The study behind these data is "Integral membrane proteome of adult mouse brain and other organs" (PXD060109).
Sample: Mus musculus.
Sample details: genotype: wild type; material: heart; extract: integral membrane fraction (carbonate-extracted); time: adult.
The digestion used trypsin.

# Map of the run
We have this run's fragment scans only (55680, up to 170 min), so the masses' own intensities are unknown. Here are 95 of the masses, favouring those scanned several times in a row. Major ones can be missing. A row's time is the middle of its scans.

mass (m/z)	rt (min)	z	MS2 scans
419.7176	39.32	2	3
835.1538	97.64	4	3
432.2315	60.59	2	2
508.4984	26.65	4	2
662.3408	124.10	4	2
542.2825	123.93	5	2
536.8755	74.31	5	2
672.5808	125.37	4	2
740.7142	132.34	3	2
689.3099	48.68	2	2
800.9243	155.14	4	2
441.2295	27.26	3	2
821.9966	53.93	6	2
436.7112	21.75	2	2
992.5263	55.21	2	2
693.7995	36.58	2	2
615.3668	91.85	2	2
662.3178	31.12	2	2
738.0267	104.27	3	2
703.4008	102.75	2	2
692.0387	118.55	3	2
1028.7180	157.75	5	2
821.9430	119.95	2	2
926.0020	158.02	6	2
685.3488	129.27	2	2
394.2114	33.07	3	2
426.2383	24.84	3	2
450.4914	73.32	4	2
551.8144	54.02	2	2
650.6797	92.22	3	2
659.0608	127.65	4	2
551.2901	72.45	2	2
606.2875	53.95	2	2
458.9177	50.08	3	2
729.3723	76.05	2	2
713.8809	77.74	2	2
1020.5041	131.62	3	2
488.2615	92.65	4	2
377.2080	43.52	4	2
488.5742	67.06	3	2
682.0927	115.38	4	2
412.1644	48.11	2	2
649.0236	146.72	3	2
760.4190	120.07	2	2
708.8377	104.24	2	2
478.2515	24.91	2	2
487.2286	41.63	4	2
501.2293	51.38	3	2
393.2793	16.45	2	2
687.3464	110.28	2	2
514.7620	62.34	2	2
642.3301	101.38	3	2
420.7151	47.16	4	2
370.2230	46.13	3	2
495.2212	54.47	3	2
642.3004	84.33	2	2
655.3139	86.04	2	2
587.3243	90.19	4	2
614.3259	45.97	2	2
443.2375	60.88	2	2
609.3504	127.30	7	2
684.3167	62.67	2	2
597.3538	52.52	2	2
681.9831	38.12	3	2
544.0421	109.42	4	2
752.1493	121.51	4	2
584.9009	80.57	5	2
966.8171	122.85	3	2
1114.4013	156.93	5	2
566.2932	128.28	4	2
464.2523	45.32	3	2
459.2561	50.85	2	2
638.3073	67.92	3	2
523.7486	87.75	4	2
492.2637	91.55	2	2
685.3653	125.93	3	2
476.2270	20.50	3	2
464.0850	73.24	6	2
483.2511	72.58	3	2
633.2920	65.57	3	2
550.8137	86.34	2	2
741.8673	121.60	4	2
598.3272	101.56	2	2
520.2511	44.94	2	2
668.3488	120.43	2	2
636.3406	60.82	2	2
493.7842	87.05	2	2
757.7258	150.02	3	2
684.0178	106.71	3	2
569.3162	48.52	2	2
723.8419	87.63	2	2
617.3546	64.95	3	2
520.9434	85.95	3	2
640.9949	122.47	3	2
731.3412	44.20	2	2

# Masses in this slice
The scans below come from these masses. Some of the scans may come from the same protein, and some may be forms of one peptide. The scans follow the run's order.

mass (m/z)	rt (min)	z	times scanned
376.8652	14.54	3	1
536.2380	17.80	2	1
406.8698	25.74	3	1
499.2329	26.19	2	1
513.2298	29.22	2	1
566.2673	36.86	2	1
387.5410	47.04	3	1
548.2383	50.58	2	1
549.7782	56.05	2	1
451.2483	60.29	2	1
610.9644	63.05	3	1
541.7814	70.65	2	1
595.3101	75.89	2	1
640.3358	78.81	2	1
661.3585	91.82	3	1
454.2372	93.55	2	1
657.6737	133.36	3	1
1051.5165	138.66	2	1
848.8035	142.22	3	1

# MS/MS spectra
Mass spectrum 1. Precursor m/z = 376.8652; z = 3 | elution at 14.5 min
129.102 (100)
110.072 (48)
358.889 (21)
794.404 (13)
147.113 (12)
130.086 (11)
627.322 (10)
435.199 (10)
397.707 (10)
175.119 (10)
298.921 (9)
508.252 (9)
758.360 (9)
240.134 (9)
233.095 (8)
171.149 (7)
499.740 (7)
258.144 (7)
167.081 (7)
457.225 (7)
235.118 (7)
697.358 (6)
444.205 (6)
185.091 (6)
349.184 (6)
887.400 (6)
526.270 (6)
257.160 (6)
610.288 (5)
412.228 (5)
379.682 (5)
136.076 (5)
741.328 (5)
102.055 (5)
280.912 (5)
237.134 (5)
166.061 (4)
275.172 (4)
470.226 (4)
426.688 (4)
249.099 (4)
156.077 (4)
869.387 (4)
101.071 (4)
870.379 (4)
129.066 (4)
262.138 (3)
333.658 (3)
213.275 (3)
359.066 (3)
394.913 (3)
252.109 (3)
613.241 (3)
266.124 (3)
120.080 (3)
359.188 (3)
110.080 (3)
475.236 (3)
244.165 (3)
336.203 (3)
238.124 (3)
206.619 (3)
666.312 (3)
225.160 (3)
Ranking:
1) LKEMTNHQK 0.99
Source protein: Kinesin-1 heavy chain (Kif5b, Q61768)
Assignments: 129.102 (y1-H2O), 110.072 (H immonium), 147.113 (y1), 130.086 (y1-NH3), 627.322 (y5), 435.199 (y7-H2O^2+), 508.252 (y8^2+), 758.360 (y6), 499.740 (y8-NH3^2+), 258.144 (y2-NH3), 444.205 (y7^2+), 887.400 (y7), 526.270 (y4), 257.160 (y2-H2O), 610.288 (y5-NH3), 412.228 (y3), 379.682 (y6^2+), 741.328 (y6-NH3), 102.055 (E immonium), 275.172 (y2), 869.387 (y7-H2O), 101.071 (Q immonium), 870.379 (y7-NH3), 359.188 (b6^2+), 206.619 (y3^2+), 225.160 (b2-NH3)

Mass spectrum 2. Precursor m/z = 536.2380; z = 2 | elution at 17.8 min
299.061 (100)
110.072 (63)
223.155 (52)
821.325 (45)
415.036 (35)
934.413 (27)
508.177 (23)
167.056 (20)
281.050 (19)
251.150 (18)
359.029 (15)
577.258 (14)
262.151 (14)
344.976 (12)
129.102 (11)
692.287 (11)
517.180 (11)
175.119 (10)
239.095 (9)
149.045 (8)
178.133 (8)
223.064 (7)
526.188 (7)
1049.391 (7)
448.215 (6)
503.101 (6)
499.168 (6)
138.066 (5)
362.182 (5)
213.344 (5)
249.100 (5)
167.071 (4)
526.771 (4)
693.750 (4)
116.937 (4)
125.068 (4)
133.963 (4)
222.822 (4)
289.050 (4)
Ranking:
1) HIEDEGESR 0.99
Source protein: Acetyl-CoA carboxylase 2 (Acacb, E9Q4Z2)
Assignments: 110.072 (H immonium), 223.155 (a2), 821.325 (y7), 934.413 (y8), 251.150 (b2), 577.258 (y5), 262.151 (y2), 692.287 (y6), 175.119 (y1), 448.215 (y4), 362.182 (b3-H2O)

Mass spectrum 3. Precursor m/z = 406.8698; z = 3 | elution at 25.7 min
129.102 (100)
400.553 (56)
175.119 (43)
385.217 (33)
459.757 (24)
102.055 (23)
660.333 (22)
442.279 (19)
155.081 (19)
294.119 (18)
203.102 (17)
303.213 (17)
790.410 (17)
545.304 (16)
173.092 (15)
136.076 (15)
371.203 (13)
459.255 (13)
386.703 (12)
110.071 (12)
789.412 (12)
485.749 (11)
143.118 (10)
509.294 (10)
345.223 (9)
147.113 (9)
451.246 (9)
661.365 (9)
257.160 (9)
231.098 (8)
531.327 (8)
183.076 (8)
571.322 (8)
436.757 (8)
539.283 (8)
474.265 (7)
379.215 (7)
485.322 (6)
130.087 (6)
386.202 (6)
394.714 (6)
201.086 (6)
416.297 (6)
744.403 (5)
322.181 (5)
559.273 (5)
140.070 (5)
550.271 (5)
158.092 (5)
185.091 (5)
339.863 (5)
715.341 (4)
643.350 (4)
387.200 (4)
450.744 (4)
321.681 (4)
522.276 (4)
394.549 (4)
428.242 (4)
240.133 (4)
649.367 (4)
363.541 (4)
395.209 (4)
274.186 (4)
Ranking:
1) TEEAKDAEAVR 0.99
Source protein: 4-hydroxybenzoate polyprenyltransferase, mitochondrial (Coq2, Q66JT7)
Assignments: 175.119 (y1), 102.055 (E immonium), 660.333 (y6), 203.102 (a2), 545.304 (y5), 485.749 (y9-H2O^2+), 345.223 (y3), 257.160 (y2-NH3), 231.098 (b2), 474.265 (y4), 386.202 (y7-NH3^2+), 394.714 (y7^2+), 559.273 (b5), 550.271 (y10-H2O^2+), 158.092 (y1-NH3), 274.186 (y2)

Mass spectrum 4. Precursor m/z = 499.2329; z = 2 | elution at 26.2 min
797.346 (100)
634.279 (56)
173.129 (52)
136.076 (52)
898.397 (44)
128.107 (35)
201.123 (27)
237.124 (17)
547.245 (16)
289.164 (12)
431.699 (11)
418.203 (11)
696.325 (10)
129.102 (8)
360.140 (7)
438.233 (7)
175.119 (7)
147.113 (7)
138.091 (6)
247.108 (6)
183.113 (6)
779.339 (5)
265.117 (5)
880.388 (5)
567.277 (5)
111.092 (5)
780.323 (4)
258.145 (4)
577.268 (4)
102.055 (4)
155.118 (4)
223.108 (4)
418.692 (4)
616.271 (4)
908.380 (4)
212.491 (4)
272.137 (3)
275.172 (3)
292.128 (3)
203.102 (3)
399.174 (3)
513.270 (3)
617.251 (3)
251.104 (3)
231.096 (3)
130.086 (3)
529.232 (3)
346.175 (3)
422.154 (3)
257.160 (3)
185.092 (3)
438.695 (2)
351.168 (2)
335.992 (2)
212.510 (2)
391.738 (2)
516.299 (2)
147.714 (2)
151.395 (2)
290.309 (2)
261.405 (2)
Ranking:
1) VTYSEENR 0.99
Source protein: Urea transporter 1 (Slc14a1, Q8VHL0)
Assignments: 797.346 (y6), 634.279 (y5), 173.129 (a2), 136.076 (Y immonium), 898.397 (y7), 201.123 (b2), 237.124 (TY-CO internal), 547.245 (y4), 289.164 (y2), 418.203 (y3), 175.119 (y1), 247.108 (TY-H2O internal), 183.113 (b2-H2O), 779.339 (y6-H2O), 265.117 (TY internal), 880.388 (y7-H2O), 780.323 (y6-NH3), 102.055 (E immonium), 223.108 (YS-CO internal), 616.271 (y5-H2O), 272.137 (y2-NH3), 399.174 (y6^2+), 617.251 (y5-NH3), 251.104 (YS internal), 529.232 (y4-H2O), 346.175 (b3-H2O)

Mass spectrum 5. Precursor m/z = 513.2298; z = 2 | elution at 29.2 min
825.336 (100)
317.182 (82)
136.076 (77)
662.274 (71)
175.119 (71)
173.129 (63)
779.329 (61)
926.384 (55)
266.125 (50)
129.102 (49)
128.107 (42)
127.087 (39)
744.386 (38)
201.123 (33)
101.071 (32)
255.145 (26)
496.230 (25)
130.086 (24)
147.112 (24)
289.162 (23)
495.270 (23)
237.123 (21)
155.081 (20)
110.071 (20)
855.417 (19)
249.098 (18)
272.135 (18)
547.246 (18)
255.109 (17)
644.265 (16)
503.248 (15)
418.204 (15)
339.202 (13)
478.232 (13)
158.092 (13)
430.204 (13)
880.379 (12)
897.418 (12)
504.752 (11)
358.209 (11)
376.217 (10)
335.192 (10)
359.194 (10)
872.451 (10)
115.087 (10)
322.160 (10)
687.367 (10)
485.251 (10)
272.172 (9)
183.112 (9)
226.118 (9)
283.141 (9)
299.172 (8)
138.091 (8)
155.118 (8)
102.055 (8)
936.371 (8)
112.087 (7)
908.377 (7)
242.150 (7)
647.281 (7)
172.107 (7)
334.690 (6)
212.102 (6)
Compared with scan 4, the neutral mass is about 27.99 Da heavier. Recurring here: that scan's b2, y1, y2, y3 and y4. Moved by the same mass: scan 4's y5 to 662.274, y6 to 825.336, y7 to 926.384.
Ranking:
1) VTYS[Formyl]EENR 0.90
Source protein: Urea transporter 1 (Slc14a1, Q8VHL0)
Assignments: 825.336 (y6), 136.076 (Y immonium), 662.274 (y5), 175.119 (y1), 173.129 (a2), 926.384 (y7), 201.123 (b2), 289.162 (y2), 272.135 (y2-NH3), 547.246 (y4), 644.265 (y5-H2O), 418.204 (y3), 158.092 (y1-NH3), 183.112 (b2-H2O), 102.055 (E immonium), 112.087 (R-NH3 immonium), 908.377 (y7-H2O)

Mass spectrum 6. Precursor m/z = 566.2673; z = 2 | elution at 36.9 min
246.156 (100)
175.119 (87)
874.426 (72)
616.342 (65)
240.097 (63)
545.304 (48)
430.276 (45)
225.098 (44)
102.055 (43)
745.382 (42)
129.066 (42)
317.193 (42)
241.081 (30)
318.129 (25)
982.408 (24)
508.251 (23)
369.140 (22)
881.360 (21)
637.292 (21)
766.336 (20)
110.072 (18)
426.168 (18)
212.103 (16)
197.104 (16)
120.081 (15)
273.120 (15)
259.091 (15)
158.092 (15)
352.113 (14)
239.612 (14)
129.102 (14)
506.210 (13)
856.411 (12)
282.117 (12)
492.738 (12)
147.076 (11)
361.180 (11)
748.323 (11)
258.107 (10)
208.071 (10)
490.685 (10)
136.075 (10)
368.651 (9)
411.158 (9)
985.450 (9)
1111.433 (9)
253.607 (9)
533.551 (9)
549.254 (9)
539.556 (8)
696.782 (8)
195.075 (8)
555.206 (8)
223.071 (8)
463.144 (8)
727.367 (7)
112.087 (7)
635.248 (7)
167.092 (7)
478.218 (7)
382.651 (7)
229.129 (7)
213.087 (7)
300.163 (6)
Ranking:
1) EQEEADIAAR 0.99
Source protein: Sorbin and SH3 domain containing 1 (Sorbs1, A0A668KL65)
Assignments: 246.156 (y2), 175.119 (y1), 874.426 (y8), 616.342 (y6), 240.097 (b2-H2O), 545.304 (y5), 430.276 (y4), 102.055 (a1), 745.382 (y7), 317.193 (y3), 241.081 (b2-NH3), 369.140 (b3-H2O), 259.091 (EE internal), 158.092 (y1-NH3), 856.411 (y8-H2O), 492.738 (y9-H2O^2+), 258.107 (b2), 985.450 (y9-NH3), 727.367 (y7-H2O), 112.087 (R-NH3 immonium), 229.129 (y2-NH3), 300.163 (y3-NH3)

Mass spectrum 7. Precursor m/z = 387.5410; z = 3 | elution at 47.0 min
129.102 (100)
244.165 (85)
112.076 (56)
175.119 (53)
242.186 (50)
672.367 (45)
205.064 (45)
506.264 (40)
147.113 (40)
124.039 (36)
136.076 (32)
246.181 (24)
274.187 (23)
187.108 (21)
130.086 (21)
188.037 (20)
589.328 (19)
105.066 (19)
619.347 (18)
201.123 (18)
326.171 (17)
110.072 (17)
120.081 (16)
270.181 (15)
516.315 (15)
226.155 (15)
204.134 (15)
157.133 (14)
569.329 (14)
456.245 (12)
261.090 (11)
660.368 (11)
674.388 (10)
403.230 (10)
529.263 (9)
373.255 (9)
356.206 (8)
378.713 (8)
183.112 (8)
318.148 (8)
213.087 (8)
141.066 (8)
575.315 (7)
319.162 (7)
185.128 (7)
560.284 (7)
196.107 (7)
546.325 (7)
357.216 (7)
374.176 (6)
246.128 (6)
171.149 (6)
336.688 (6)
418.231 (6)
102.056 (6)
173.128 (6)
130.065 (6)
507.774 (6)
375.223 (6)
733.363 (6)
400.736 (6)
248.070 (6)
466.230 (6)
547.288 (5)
Ranking:
1) SC[Carbamidomethyl]LKPSDVVR 0.90
Source protein: Sorbin and SH3 domain containing 1 (Sorbs1, A0A668KL65)
Assignments: 175.119 (y1), 672.367 (y6), 274.187 (y2), 373.255 (y3), 575.315 (y5), 336.688 (y6^2+), 400.736 (y7^2+), 248.070 (b2)

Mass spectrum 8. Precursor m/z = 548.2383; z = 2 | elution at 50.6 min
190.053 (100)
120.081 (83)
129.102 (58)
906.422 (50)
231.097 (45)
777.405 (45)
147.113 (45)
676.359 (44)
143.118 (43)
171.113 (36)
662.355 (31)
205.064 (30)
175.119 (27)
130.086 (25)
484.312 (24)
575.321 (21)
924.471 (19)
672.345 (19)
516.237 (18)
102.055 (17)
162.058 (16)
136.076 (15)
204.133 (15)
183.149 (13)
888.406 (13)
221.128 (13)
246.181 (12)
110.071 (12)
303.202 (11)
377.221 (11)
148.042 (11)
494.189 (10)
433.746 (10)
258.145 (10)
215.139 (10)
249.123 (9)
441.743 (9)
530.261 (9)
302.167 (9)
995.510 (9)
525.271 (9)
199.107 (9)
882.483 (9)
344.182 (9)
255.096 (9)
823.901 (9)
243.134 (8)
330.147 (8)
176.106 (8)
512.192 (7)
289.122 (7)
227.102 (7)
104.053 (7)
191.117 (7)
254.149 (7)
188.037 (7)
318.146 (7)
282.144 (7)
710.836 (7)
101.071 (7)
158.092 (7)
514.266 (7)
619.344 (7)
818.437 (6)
Ranking:
1) [Acetyl]-M[Oxidation]EDSPTMVK 0.99
Source protein: Urea transporter 1 (Slc14a1, Q8VHL0)
Assignments: 190.053 (b1), 129.102 (y1-H2O), 906.422 (y8), 147.113 (y1), 662.355 (y6), 130.086 (y1-NH3), 575.321 (y5), 516.237 (precursor-CH4SO^2+), 102.055 (E immonium), 162.058 (a1), 888.406 (y8-H2O), 246.181 (y2), 377.221 (y3), 255.096 (b2-CH4SO), 330.147 (PTM internal), 104.053 (M immonium)

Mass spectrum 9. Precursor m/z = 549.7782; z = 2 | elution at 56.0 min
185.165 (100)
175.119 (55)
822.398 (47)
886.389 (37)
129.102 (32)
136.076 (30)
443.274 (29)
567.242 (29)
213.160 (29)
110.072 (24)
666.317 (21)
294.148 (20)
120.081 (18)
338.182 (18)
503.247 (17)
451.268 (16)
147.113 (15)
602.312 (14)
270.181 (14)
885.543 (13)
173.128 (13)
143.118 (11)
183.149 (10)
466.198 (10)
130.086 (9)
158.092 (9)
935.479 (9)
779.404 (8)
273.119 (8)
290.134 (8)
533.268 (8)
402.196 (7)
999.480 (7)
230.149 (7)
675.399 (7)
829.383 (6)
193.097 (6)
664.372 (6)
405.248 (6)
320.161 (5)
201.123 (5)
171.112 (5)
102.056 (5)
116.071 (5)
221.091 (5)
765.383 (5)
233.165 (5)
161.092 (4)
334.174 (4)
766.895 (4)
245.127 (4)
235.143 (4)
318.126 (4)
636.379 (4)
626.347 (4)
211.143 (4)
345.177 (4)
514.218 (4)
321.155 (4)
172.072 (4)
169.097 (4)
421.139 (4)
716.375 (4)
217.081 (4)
Ranking:
1) VLGYVTGDM[Oxidation]K 0.99
Source protein: Urea transporter 1 (Slc14a1, Q8VHL0)
Assignments: 185.165 (a2), 822.398 (y8-CH4SO), 886.389 (y8), 129.102 (y1-H2O), 136.076 (Y immonium), 567.242 (y5), 213.160 (b2), 666.317 (y6), 294.148 (y2), 503.247 (y5-CH4SO), 147.113 (y1), 602.312 (y6-CH4SO), 270.181 (b3), 466.198 (y4), 130.086 (y1-NH3), 935.479 (y9-CH4SO), 402.196 (y4-CH4SO), 999.480 (y9), 230.149 (y2-CH4SO), 829.383 (y7), 320.161 (GYV internal), 765.383 (y7-CH4SO), 334.174 (LGY internal), 345.177 (y3-CH4SO), 421.139 (TGDM[Oxidation] internal)

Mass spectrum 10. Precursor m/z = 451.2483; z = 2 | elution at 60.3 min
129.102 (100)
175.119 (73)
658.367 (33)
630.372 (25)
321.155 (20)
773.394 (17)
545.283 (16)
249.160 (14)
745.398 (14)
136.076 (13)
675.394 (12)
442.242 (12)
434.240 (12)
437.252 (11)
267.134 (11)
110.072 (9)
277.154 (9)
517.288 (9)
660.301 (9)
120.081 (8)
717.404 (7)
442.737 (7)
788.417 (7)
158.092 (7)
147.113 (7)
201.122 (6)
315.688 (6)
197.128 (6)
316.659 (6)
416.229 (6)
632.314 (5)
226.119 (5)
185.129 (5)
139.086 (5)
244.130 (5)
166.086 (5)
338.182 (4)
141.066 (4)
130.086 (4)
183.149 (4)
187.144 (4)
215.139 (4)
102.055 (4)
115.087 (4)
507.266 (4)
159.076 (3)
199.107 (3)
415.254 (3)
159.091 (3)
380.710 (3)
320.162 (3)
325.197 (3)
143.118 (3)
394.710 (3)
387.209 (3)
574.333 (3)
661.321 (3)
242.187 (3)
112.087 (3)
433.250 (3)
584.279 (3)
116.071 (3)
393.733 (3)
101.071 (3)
Ranking: not identified

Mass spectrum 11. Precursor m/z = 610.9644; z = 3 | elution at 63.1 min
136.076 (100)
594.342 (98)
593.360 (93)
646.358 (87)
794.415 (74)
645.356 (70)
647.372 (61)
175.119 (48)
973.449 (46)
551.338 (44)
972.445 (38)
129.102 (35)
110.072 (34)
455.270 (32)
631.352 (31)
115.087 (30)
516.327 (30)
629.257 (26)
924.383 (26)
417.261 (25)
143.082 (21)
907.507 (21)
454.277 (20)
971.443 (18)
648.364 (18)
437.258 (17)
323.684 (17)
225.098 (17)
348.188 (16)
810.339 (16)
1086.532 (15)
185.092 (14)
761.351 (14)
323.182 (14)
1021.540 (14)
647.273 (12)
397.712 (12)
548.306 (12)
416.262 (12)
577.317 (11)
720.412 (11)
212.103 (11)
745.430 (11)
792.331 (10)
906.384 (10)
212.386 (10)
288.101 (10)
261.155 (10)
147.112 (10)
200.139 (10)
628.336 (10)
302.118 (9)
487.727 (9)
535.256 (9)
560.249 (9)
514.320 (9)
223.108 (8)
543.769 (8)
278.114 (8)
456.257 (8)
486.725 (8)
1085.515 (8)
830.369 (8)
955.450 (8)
Ranking:
1) HSYTASYNIYDVNKR 0.99
Source protein: Dipeptidyl peptidase 4 (Dpp4, P28843)
Assignments: 136.076 (Y immonium), 794.415 (y6), 175.119 (y1), 110.072 (H immonium), 631.352 (y5), 516.327 (y4), 629.257 (b6-H2O), 924.383 (b8), 417.261 (y3), 907.507 (y7), 225.098 (b2), 810.339 (b7), 1021.540 (y8), 647.273 (b6), 397.712 (y6^2+), 792.331 (b7-H2O), 906.384 (b8-H2O), 560.249 (b5)

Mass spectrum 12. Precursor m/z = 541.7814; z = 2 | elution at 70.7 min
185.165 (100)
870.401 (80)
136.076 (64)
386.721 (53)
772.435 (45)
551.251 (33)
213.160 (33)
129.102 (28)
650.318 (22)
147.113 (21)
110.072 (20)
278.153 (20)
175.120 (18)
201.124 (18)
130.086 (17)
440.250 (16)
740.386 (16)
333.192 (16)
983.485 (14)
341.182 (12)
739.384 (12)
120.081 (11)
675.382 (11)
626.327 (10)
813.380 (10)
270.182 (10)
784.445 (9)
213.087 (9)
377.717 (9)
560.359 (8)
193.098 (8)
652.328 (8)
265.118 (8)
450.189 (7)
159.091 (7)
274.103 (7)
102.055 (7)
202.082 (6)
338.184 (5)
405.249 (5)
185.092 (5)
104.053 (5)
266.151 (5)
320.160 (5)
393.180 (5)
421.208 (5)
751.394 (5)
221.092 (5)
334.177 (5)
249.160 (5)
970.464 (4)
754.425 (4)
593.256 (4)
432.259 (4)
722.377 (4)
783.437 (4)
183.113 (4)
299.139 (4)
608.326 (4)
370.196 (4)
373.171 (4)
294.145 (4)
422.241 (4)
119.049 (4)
Relative to scan 9, this peptide measures about 15.99 Da lighter. The peaks in common include that scan's b2, b3 and y1. Moved by the same mass: that scan's y2 to 278.153, y5 to 551.251, y6 to 650.318, y7 to 813.380, y8 to 870.401.
Ranking:
1) VLGYVTGDMK 0.99
Source protein: Urea transporter 1 (Slc14a1, Q8VHL0)
Assignments: 185.165 (a2), 870.401 (y8), 136.076 (Y immonium), 551.251 (y5), 213.160 (b2), 129.102 (y1-H2O), 650.318 (y6), 147.113 (y1), 278.153 (y2), 201.124 (VT internal), 130.086 (y1-NH3), 983.485 (y9), 813.380 (y7), 270.182 (b3), 193.098 (GY-CO internal), 274.103 (TGD internal), 104.053 (M immonium), 320.160 (GYV internal), 393.180 (y3), 421.208 (GYVT internal), 221.092 (GY internal), 334.177 (LGY internal), 183.113 (VT-H2O internal), 373.171 (VTGD internal)

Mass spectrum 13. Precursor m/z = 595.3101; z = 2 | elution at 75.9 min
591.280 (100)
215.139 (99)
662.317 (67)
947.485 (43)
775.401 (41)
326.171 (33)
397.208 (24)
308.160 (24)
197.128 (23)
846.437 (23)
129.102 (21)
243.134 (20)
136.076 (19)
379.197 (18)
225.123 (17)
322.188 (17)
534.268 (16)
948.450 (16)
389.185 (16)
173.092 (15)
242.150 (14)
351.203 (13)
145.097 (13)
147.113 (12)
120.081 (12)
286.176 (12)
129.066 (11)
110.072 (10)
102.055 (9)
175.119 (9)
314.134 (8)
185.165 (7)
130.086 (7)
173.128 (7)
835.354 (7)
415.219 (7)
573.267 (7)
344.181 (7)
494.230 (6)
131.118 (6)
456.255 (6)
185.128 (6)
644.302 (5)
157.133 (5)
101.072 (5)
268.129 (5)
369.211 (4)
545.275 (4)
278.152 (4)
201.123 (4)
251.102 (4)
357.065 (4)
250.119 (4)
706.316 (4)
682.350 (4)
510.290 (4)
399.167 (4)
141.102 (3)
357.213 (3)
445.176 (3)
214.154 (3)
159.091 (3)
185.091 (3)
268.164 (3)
Ranking:
1) EITALAPS[Formyl]TMK 0.80
2) EITALAPST[Formyl]MK 0.10
The fragments leave the site open.
Source protein: Actin, cytoplasmic 2 (Actg1, P63260) (or a close relative)
Assignments (top candidate): 591.280 (y5), 215.139 (a2), 662.317 (y6), 947.485 (y9), 775.401 (y7), 326.171 (b3-H2O), 397.208 (b4-H2O), 846.437 (y8), 129.102 (y1-H2O), 243.134 (b2), 379.197 (y3), 225.123 (b2-H2O), 173.092 (TA internal), 145.097 (TA-CO internal), 147.113 (y1), 286.176 (ITA internal), 102.055 (a1), 314.134 (PS[Formyl]T internal), 130.086 (y1-NH3), 415.219 (b4), 573.267 (y5-H2O), 344.181 (b3), 494.230 (y4), 185.128 (AL internal), 644.302 (y6-H2O), 157.133 (AL-CO internal), 278.152 (y2), 510.290 (b5-H2O), 357.213 (TALA internal), 445.176 (PS[Formyl]TM internal), 268.164 (ITA-H2O internal)

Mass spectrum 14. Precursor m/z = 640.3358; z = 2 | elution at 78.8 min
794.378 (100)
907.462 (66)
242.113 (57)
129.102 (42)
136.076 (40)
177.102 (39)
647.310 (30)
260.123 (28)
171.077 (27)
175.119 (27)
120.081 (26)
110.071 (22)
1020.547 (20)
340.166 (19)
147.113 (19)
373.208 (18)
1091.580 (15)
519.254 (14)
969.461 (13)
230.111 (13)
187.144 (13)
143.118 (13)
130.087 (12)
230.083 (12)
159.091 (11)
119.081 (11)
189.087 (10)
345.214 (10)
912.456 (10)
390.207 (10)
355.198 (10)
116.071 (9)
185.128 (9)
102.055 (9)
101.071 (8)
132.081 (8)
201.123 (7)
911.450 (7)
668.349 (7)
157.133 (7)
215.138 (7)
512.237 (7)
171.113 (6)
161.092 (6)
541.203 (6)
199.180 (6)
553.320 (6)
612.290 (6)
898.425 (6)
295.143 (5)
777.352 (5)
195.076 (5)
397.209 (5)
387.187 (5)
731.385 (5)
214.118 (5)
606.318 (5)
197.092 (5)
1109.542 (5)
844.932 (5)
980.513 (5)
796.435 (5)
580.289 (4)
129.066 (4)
Ranking:
1) STALLFQENTR 0.99
Source protein: 4-hydroxybenzoate polyprenyltransferase, mitochondrial (Coq2, Q66JT7)
Assignments: 794.378 (y6), 907.462 (y7), 242.113 (b3-H2O), 647.310 (y5), 260.123 (b3), 171.077 (b2-H2O), 175.119 (y1), 120.081 (F immonium), 1020.547 (y8), 373.208 (b4), 1091.580 (y9), 519.254 (y4), 189.087 (b2), 345.214 (a4), 390.207 (y3), 355.198 (b4-H2O), 185.128 (AL internal), 102.055 (E immonium), 101.071 (Q immonium), 157.133 (AL-CO internal), 161.092 (a2), 777.352 (y6-NH3)

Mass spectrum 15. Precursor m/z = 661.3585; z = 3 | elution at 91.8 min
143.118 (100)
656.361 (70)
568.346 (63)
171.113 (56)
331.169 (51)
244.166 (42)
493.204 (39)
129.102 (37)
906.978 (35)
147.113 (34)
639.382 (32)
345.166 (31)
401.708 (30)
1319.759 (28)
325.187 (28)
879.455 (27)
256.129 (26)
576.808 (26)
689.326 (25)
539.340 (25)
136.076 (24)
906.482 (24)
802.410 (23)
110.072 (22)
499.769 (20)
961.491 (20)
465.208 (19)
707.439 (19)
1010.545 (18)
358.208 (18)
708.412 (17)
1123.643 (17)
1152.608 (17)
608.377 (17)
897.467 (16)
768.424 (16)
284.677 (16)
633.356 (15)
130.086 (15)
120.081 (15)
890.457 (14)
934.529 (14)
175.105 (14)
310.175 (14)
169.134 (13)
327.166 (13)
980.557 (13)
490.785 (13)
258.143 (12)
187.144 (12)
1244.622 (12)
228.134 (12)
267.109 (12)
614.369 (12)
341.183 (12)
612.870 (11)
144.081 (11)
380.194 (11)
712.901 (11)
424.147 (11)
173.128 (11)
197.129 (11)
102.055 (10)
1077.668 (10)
Ranking:
1) VAPEEHPVLLT[Formyl]EAPLNPK 0.90
Source protein: Actin, cytoplasmic 2 (Actg1, P63260) (or a close relative)
Assignments: 143.118 (a2), 568.346 (y5), 171.113 (b2), 244.166 (y2), 493.204 (PEEH internal), 129.102 (y1-H2O), 906.978 (y16^2+ isotope), 147.113 (y1), 639.382 (y6), 1319.759 (y12), 325.187 (PLN internal), 879.455 (y8-H2O), 689.326 (PEEHPV internal), 906.482 (y16^2+), 110.072 (H immonium), 1010.545 (y9), 358.208 (y3), 1123.643 (y10), 897.467 (y8), 768.424 (y7), 284.677 (y5^2+), 130.086 (y1-NH3), 341.183 (y3-NH3), 102.055 (E immonium)

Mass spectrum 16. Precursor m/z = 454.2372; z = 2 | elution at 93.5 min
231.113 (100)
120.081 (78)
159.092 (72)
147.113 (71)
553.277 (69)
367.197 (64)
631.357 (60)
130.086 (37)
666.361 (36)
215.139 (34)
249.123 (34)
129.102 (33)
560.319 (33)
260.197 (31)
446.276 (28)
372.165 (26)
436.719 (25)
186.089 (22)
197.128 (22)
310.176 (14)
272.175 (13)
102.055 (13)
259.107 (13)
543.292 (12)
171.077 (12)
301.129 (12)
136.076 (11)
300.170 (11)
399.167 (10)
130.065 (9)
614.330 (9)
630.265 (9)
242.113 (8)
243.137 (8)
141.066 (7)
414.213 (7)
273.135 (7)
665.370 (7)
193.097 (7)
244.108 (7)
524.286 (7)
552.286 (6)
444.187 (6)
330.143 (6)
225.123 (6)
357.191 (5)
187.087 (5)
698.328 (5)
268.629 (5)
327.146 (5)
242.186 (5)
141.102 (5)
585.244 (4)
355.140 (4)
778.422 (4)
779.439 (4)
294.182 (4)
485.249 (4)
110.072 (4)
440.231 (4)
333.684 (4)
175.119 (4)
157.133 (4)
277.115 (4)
Ranking:
1) EFANWLK 0.99
Source protein: Urea transporter 1 (Slc14a1, Q8VHL0)
Assignments: 120.081 (F immonium), 159.092 (W immonium), 147.113 (y1), 631.357 (y5), 130.086 (y1-NH3), 249.123 (a2), 129.102 (y1-H2O), 560.319 (y4), 260.197 (y2), 446.276 (y3), 372.165 (ANW internal), 186.089 (AN internal), 272.175 (WL-CO internal), 102.055 (a1), 259.107 (b2-H2O), 543.292 (y4-NH3), 301.129 (NW internal), 300.170 (WL internal), 614.330 (y5-NH3), 630.265 (b5-H2O), 414.213 (NWL internal), 273.135 (NW-CO internal), 444.187 (b4-H2O), 330.143 (b3-H2O), 242.186 (y2-H2O), 778.422 (y6), 485.249 (ANWL internal), 277.115 (b2)
Likely co-fragmented peptide: ELLWGYK, charge 2, m/z 454.75; its peaks: 310.176 (y2), 367.197 (y3), 553.277 (y4), 666.361 (y5), 779.439 (y6)

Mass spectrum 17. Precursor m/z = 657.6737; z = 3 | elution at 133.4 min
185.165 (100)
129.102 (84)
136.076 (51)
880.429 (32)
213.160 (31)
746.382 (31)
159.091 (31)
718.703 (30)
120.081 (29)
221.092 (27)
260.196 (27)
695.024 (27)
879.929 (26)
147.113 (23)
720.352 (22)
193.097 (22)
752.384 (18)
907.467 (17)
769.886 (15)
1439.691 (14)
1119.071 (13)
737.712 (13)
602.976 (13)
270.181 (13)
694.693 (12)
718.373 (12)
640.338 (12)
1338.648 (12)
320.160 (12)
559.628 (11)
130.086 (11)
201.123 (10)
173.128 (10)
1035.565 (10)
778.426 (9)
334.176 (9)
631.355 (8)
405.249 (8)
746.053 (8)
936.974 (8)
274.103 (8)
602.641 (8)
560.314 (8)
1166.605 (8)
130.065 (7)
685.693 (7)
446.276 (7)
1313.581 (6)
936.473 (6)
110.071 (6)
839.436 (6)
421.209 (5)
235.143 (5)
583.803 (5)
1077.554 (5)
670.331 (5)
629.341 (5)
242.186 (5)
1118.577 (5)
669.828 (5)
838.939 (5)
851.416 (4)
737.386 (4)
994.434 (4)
Relative to scan 12, the neutral mass is about 888.45 Da heavier. Shared peaks include that scan's b2, b3 and y1. Moved by the same mass: that scan's y2 to 1166.605 (y9 here), y5 to 1439.691 (y12 here).
Ranking:
1) VLGYVTGDMKEFANWLK 0.99
Source protein: Urea transporter 1 (Slc14a1, Q8VHL0)
Assignments: 185.165 (a2), 129.102 (y1-H2O), 136.076 (Y immonium), 880.429 (y15^2+ isotope), 213.160 (b2), 159.091 (W immonium), 120.081 (F immonium), 221.092 (GY internal), 260.196 (y2), 879.929 (y15^2+), 147.113 (y1), 720.352 (y12^2+), 193.097 (GY-CO internal), 907.467 (y7), 769.886 (y13^2+), 1439.691 (y12), 270.181 (b3), 1338.648 (y11), 320.160 (GYV internal), 130.086 (y1-NH3), 201.123 (VT internal), 173.128 (VT-CO internal), 1035.565 (y8), 778.426 (y6), 334.176 (LGY internal), 631.355 (y5), 936.974 (y16^2+ isotope), 274.103 (TGD internal), 560.314 (y4), 1166.605 (y9), 446.276 (y3), 936.473 (y16^2+), 421.209 (GYVT internal), 583.803 (y9^2+), 670.331 (y11^2+ isotope), 242.186 (a3), 669.828 (y11^2+), 851.416 (y14^2+)

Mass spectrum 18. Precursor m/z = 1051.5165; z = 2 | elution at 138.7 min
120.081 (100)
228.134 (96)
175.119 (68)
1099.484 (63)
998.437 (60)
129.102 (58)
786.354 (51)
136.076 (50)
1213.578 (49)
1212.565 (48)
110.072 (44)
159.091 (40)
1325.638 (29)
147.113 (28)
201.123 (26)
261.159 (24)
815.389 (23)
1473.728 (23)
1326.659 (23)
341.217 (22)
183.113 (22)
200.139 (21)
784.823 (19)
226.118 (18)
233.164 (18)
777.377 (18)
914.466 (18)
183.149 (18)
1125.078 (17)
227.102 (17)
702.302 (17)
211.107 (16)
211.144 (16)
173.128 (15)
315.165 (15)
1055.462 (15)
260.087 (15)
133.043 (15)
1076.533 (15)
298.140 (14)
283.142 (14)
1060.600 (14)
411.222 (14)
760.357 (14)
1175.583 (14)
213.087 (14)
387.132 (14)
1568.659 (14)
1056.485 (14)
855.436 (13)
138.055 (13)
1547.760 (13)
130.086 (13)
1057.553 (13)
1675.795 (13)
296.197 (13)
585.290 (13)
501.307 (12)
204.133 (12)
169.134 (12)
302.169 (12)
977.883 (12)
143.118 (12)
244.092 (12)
Ranking:
1) INLSSDFLITPDFYWDR 0.99
Source protein: Required for meiotic nuclear division protein 1 homolog (Rmnd1, Q8CI78)
Assignments: 120.081 (F immonium), 228.134 (b2), 175.119 (y1), 1099.484 (y8), 998.437 (y7), 786.354 (y5), 136.076 (Y immonium), 1213.578 (y9 isotope), 1212.565 (y9), 159.091 (W immonium), 201.123 (LS internal), 261.159 (FL internal), 341.217 (b3), 183.113 (LS-H2O internal), 200.139 (a2), 233.164 (FL-CO internal), 777.377 (b7), 211.107 (b2-NH3), 173.128 (LS-CO internal), 315.165 (NLS internal), 411.222 (b4-NH3), 760.357 (b7-NH3), 213.087 (PD internal)

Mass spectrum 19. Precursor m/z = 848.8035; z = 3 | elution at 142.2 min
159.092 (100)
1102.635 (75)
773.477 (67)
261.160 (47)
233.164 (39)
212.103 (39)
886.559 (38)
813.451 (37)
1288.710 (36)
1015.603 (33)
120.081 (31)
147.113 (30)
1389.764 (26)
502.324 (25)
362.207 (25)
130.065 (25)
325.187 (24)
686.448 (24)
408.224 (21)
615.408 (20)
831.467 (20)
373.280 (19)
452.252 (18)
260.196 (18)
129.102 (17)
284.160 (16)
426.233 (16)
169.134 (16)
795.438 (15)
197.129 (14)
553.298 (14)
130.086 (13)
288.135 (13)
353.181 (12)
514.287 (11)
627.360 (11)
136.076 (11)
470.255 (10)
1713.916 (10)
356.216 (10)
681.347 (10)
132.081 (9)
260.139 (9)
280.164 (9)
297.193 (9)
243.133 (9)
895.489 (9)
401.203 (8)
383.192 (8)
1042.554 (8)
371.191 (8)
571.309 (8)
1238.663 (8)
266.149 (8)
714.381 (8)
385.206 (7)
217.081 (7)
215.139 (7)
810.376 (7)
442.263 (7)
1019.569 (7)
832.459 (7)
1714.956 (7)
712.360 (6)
Ranking:
1) LFTPVSSVPNITWSELSALELLK 0.99
Source protein: Urea transporter 1 (Slc14a1, Q8VHL0)
Assignments: 159.092 (W immonium), 1102.635 (y10), 773.477 (y7), 261.160 (b2), 233.164 (a2), 212.103 (PN internal), 886.559 (y8), 813.451 (b8-H2O), 1288.710 (y11), 1015.603 (y9), 120.081 (F immonium), 147.113 (y1), 1389.764 (y12), 502.324 (y4), 362.207 (b3), 325.187 (PNI internal), 686.448 (y6), 615.408 (y5), 831.467 (b8), 373.280 (y3), 260.196 (y2), 129.102 (y1-H2O), 284.160 (PVS internal), 426.233 (PNIT internal), 169.134 (PV-CO internal), 197.129 (PV internal), 130.086 (y1-NH3), 288.135 (TW internal), 356.216 (LEL internal), 260.139 (TW-CO internal), 243.133 (EL internal), 401.203 (ELSA internal), 1042.554 (b10), 371.191 (PVSS internal), 266.149 (PVS-H2O internal), 714.381 (b7-H2O), 385.206 (TPVS internal), 217.081 (SE internal), 215.139 (IT internal)

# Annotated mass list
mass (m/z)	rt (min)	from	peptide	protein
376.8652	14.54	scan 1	LKEMTNHQK	Kif5b
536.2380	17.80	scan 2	HIEDEGESR	Acacb
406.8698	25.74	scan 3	TEEAKDAEAVR	Coq2
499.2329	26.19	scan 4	VTYSEENR	Slc14a1
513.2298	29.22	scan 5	VTYS[Formyl]EENR	Slc14a1
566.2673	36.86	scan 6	EQEEADIAAR	Sorbs1
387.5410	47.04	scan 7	SC[Carbamidomethyl]LKPSDVVR	Sorbs1
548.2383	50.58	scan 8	[Acetyl]-M[Oxidation]EDSPTMVK	Slc14a1
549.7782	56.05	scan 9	VLGYVTGDM[Oxidation]K	Slc14a1
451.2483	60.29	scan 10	not assigned	-
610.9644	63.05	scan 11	HSYTASYNIYDVNKR	Dpp4
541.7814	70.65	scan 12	VLGYVTGDMK	Slc14a1
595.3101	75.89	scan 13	EITALAPS[Formyl]TMK (site uncertain)	Actg1 (or a close relative)
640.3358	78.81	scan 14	STALLFQENTR	Coq2
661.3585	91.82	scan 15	VAPEEHPVLLT[Formyl]EAPLNPK	Actg1 (or a close relative)
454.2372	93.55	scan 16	EFANWLK	Slc14a1
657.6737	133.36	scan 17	VLGYVTGDMKEFANWLK	Slc14a1
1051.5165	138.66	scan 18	INLSSDFLITPDFYWDR	Rmnd1
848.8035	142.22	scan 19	LFTPVSSVPNITWSELSALELLK	Slc14a1

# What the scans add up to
- Scans 3 and 14: 2 peptides of 4-hydroxybenzoate polyprenyltransferase, mitochondrial (Coq2, Q66JT7). These scans cover residues 266-276 and 357-367 of its 374 residues.
- Scans 4, 5, 8, 9, 12, 16, 17 and 19: 6 peptides of Urea transporter 1 (Slc14a1, Q8VHL0). These scans cover residues 1-9, 29-45, 197-219 and 362-369 of its 384 residues.
- Scans 6 and 7: 2 peptides of Sorbin and SH3 domain containing 1 (Sorbs1, A0A668KL65). These scans cover residues 426-435 and 819-828 of its 1005 residues.
- Scans 13 and 15: 2 peptides of Actin, cytoplasmic 2 (Actg1, P63260). These scans cover residues 96-113 and 316-326 of its 375 residues. Each could also come from a close relative.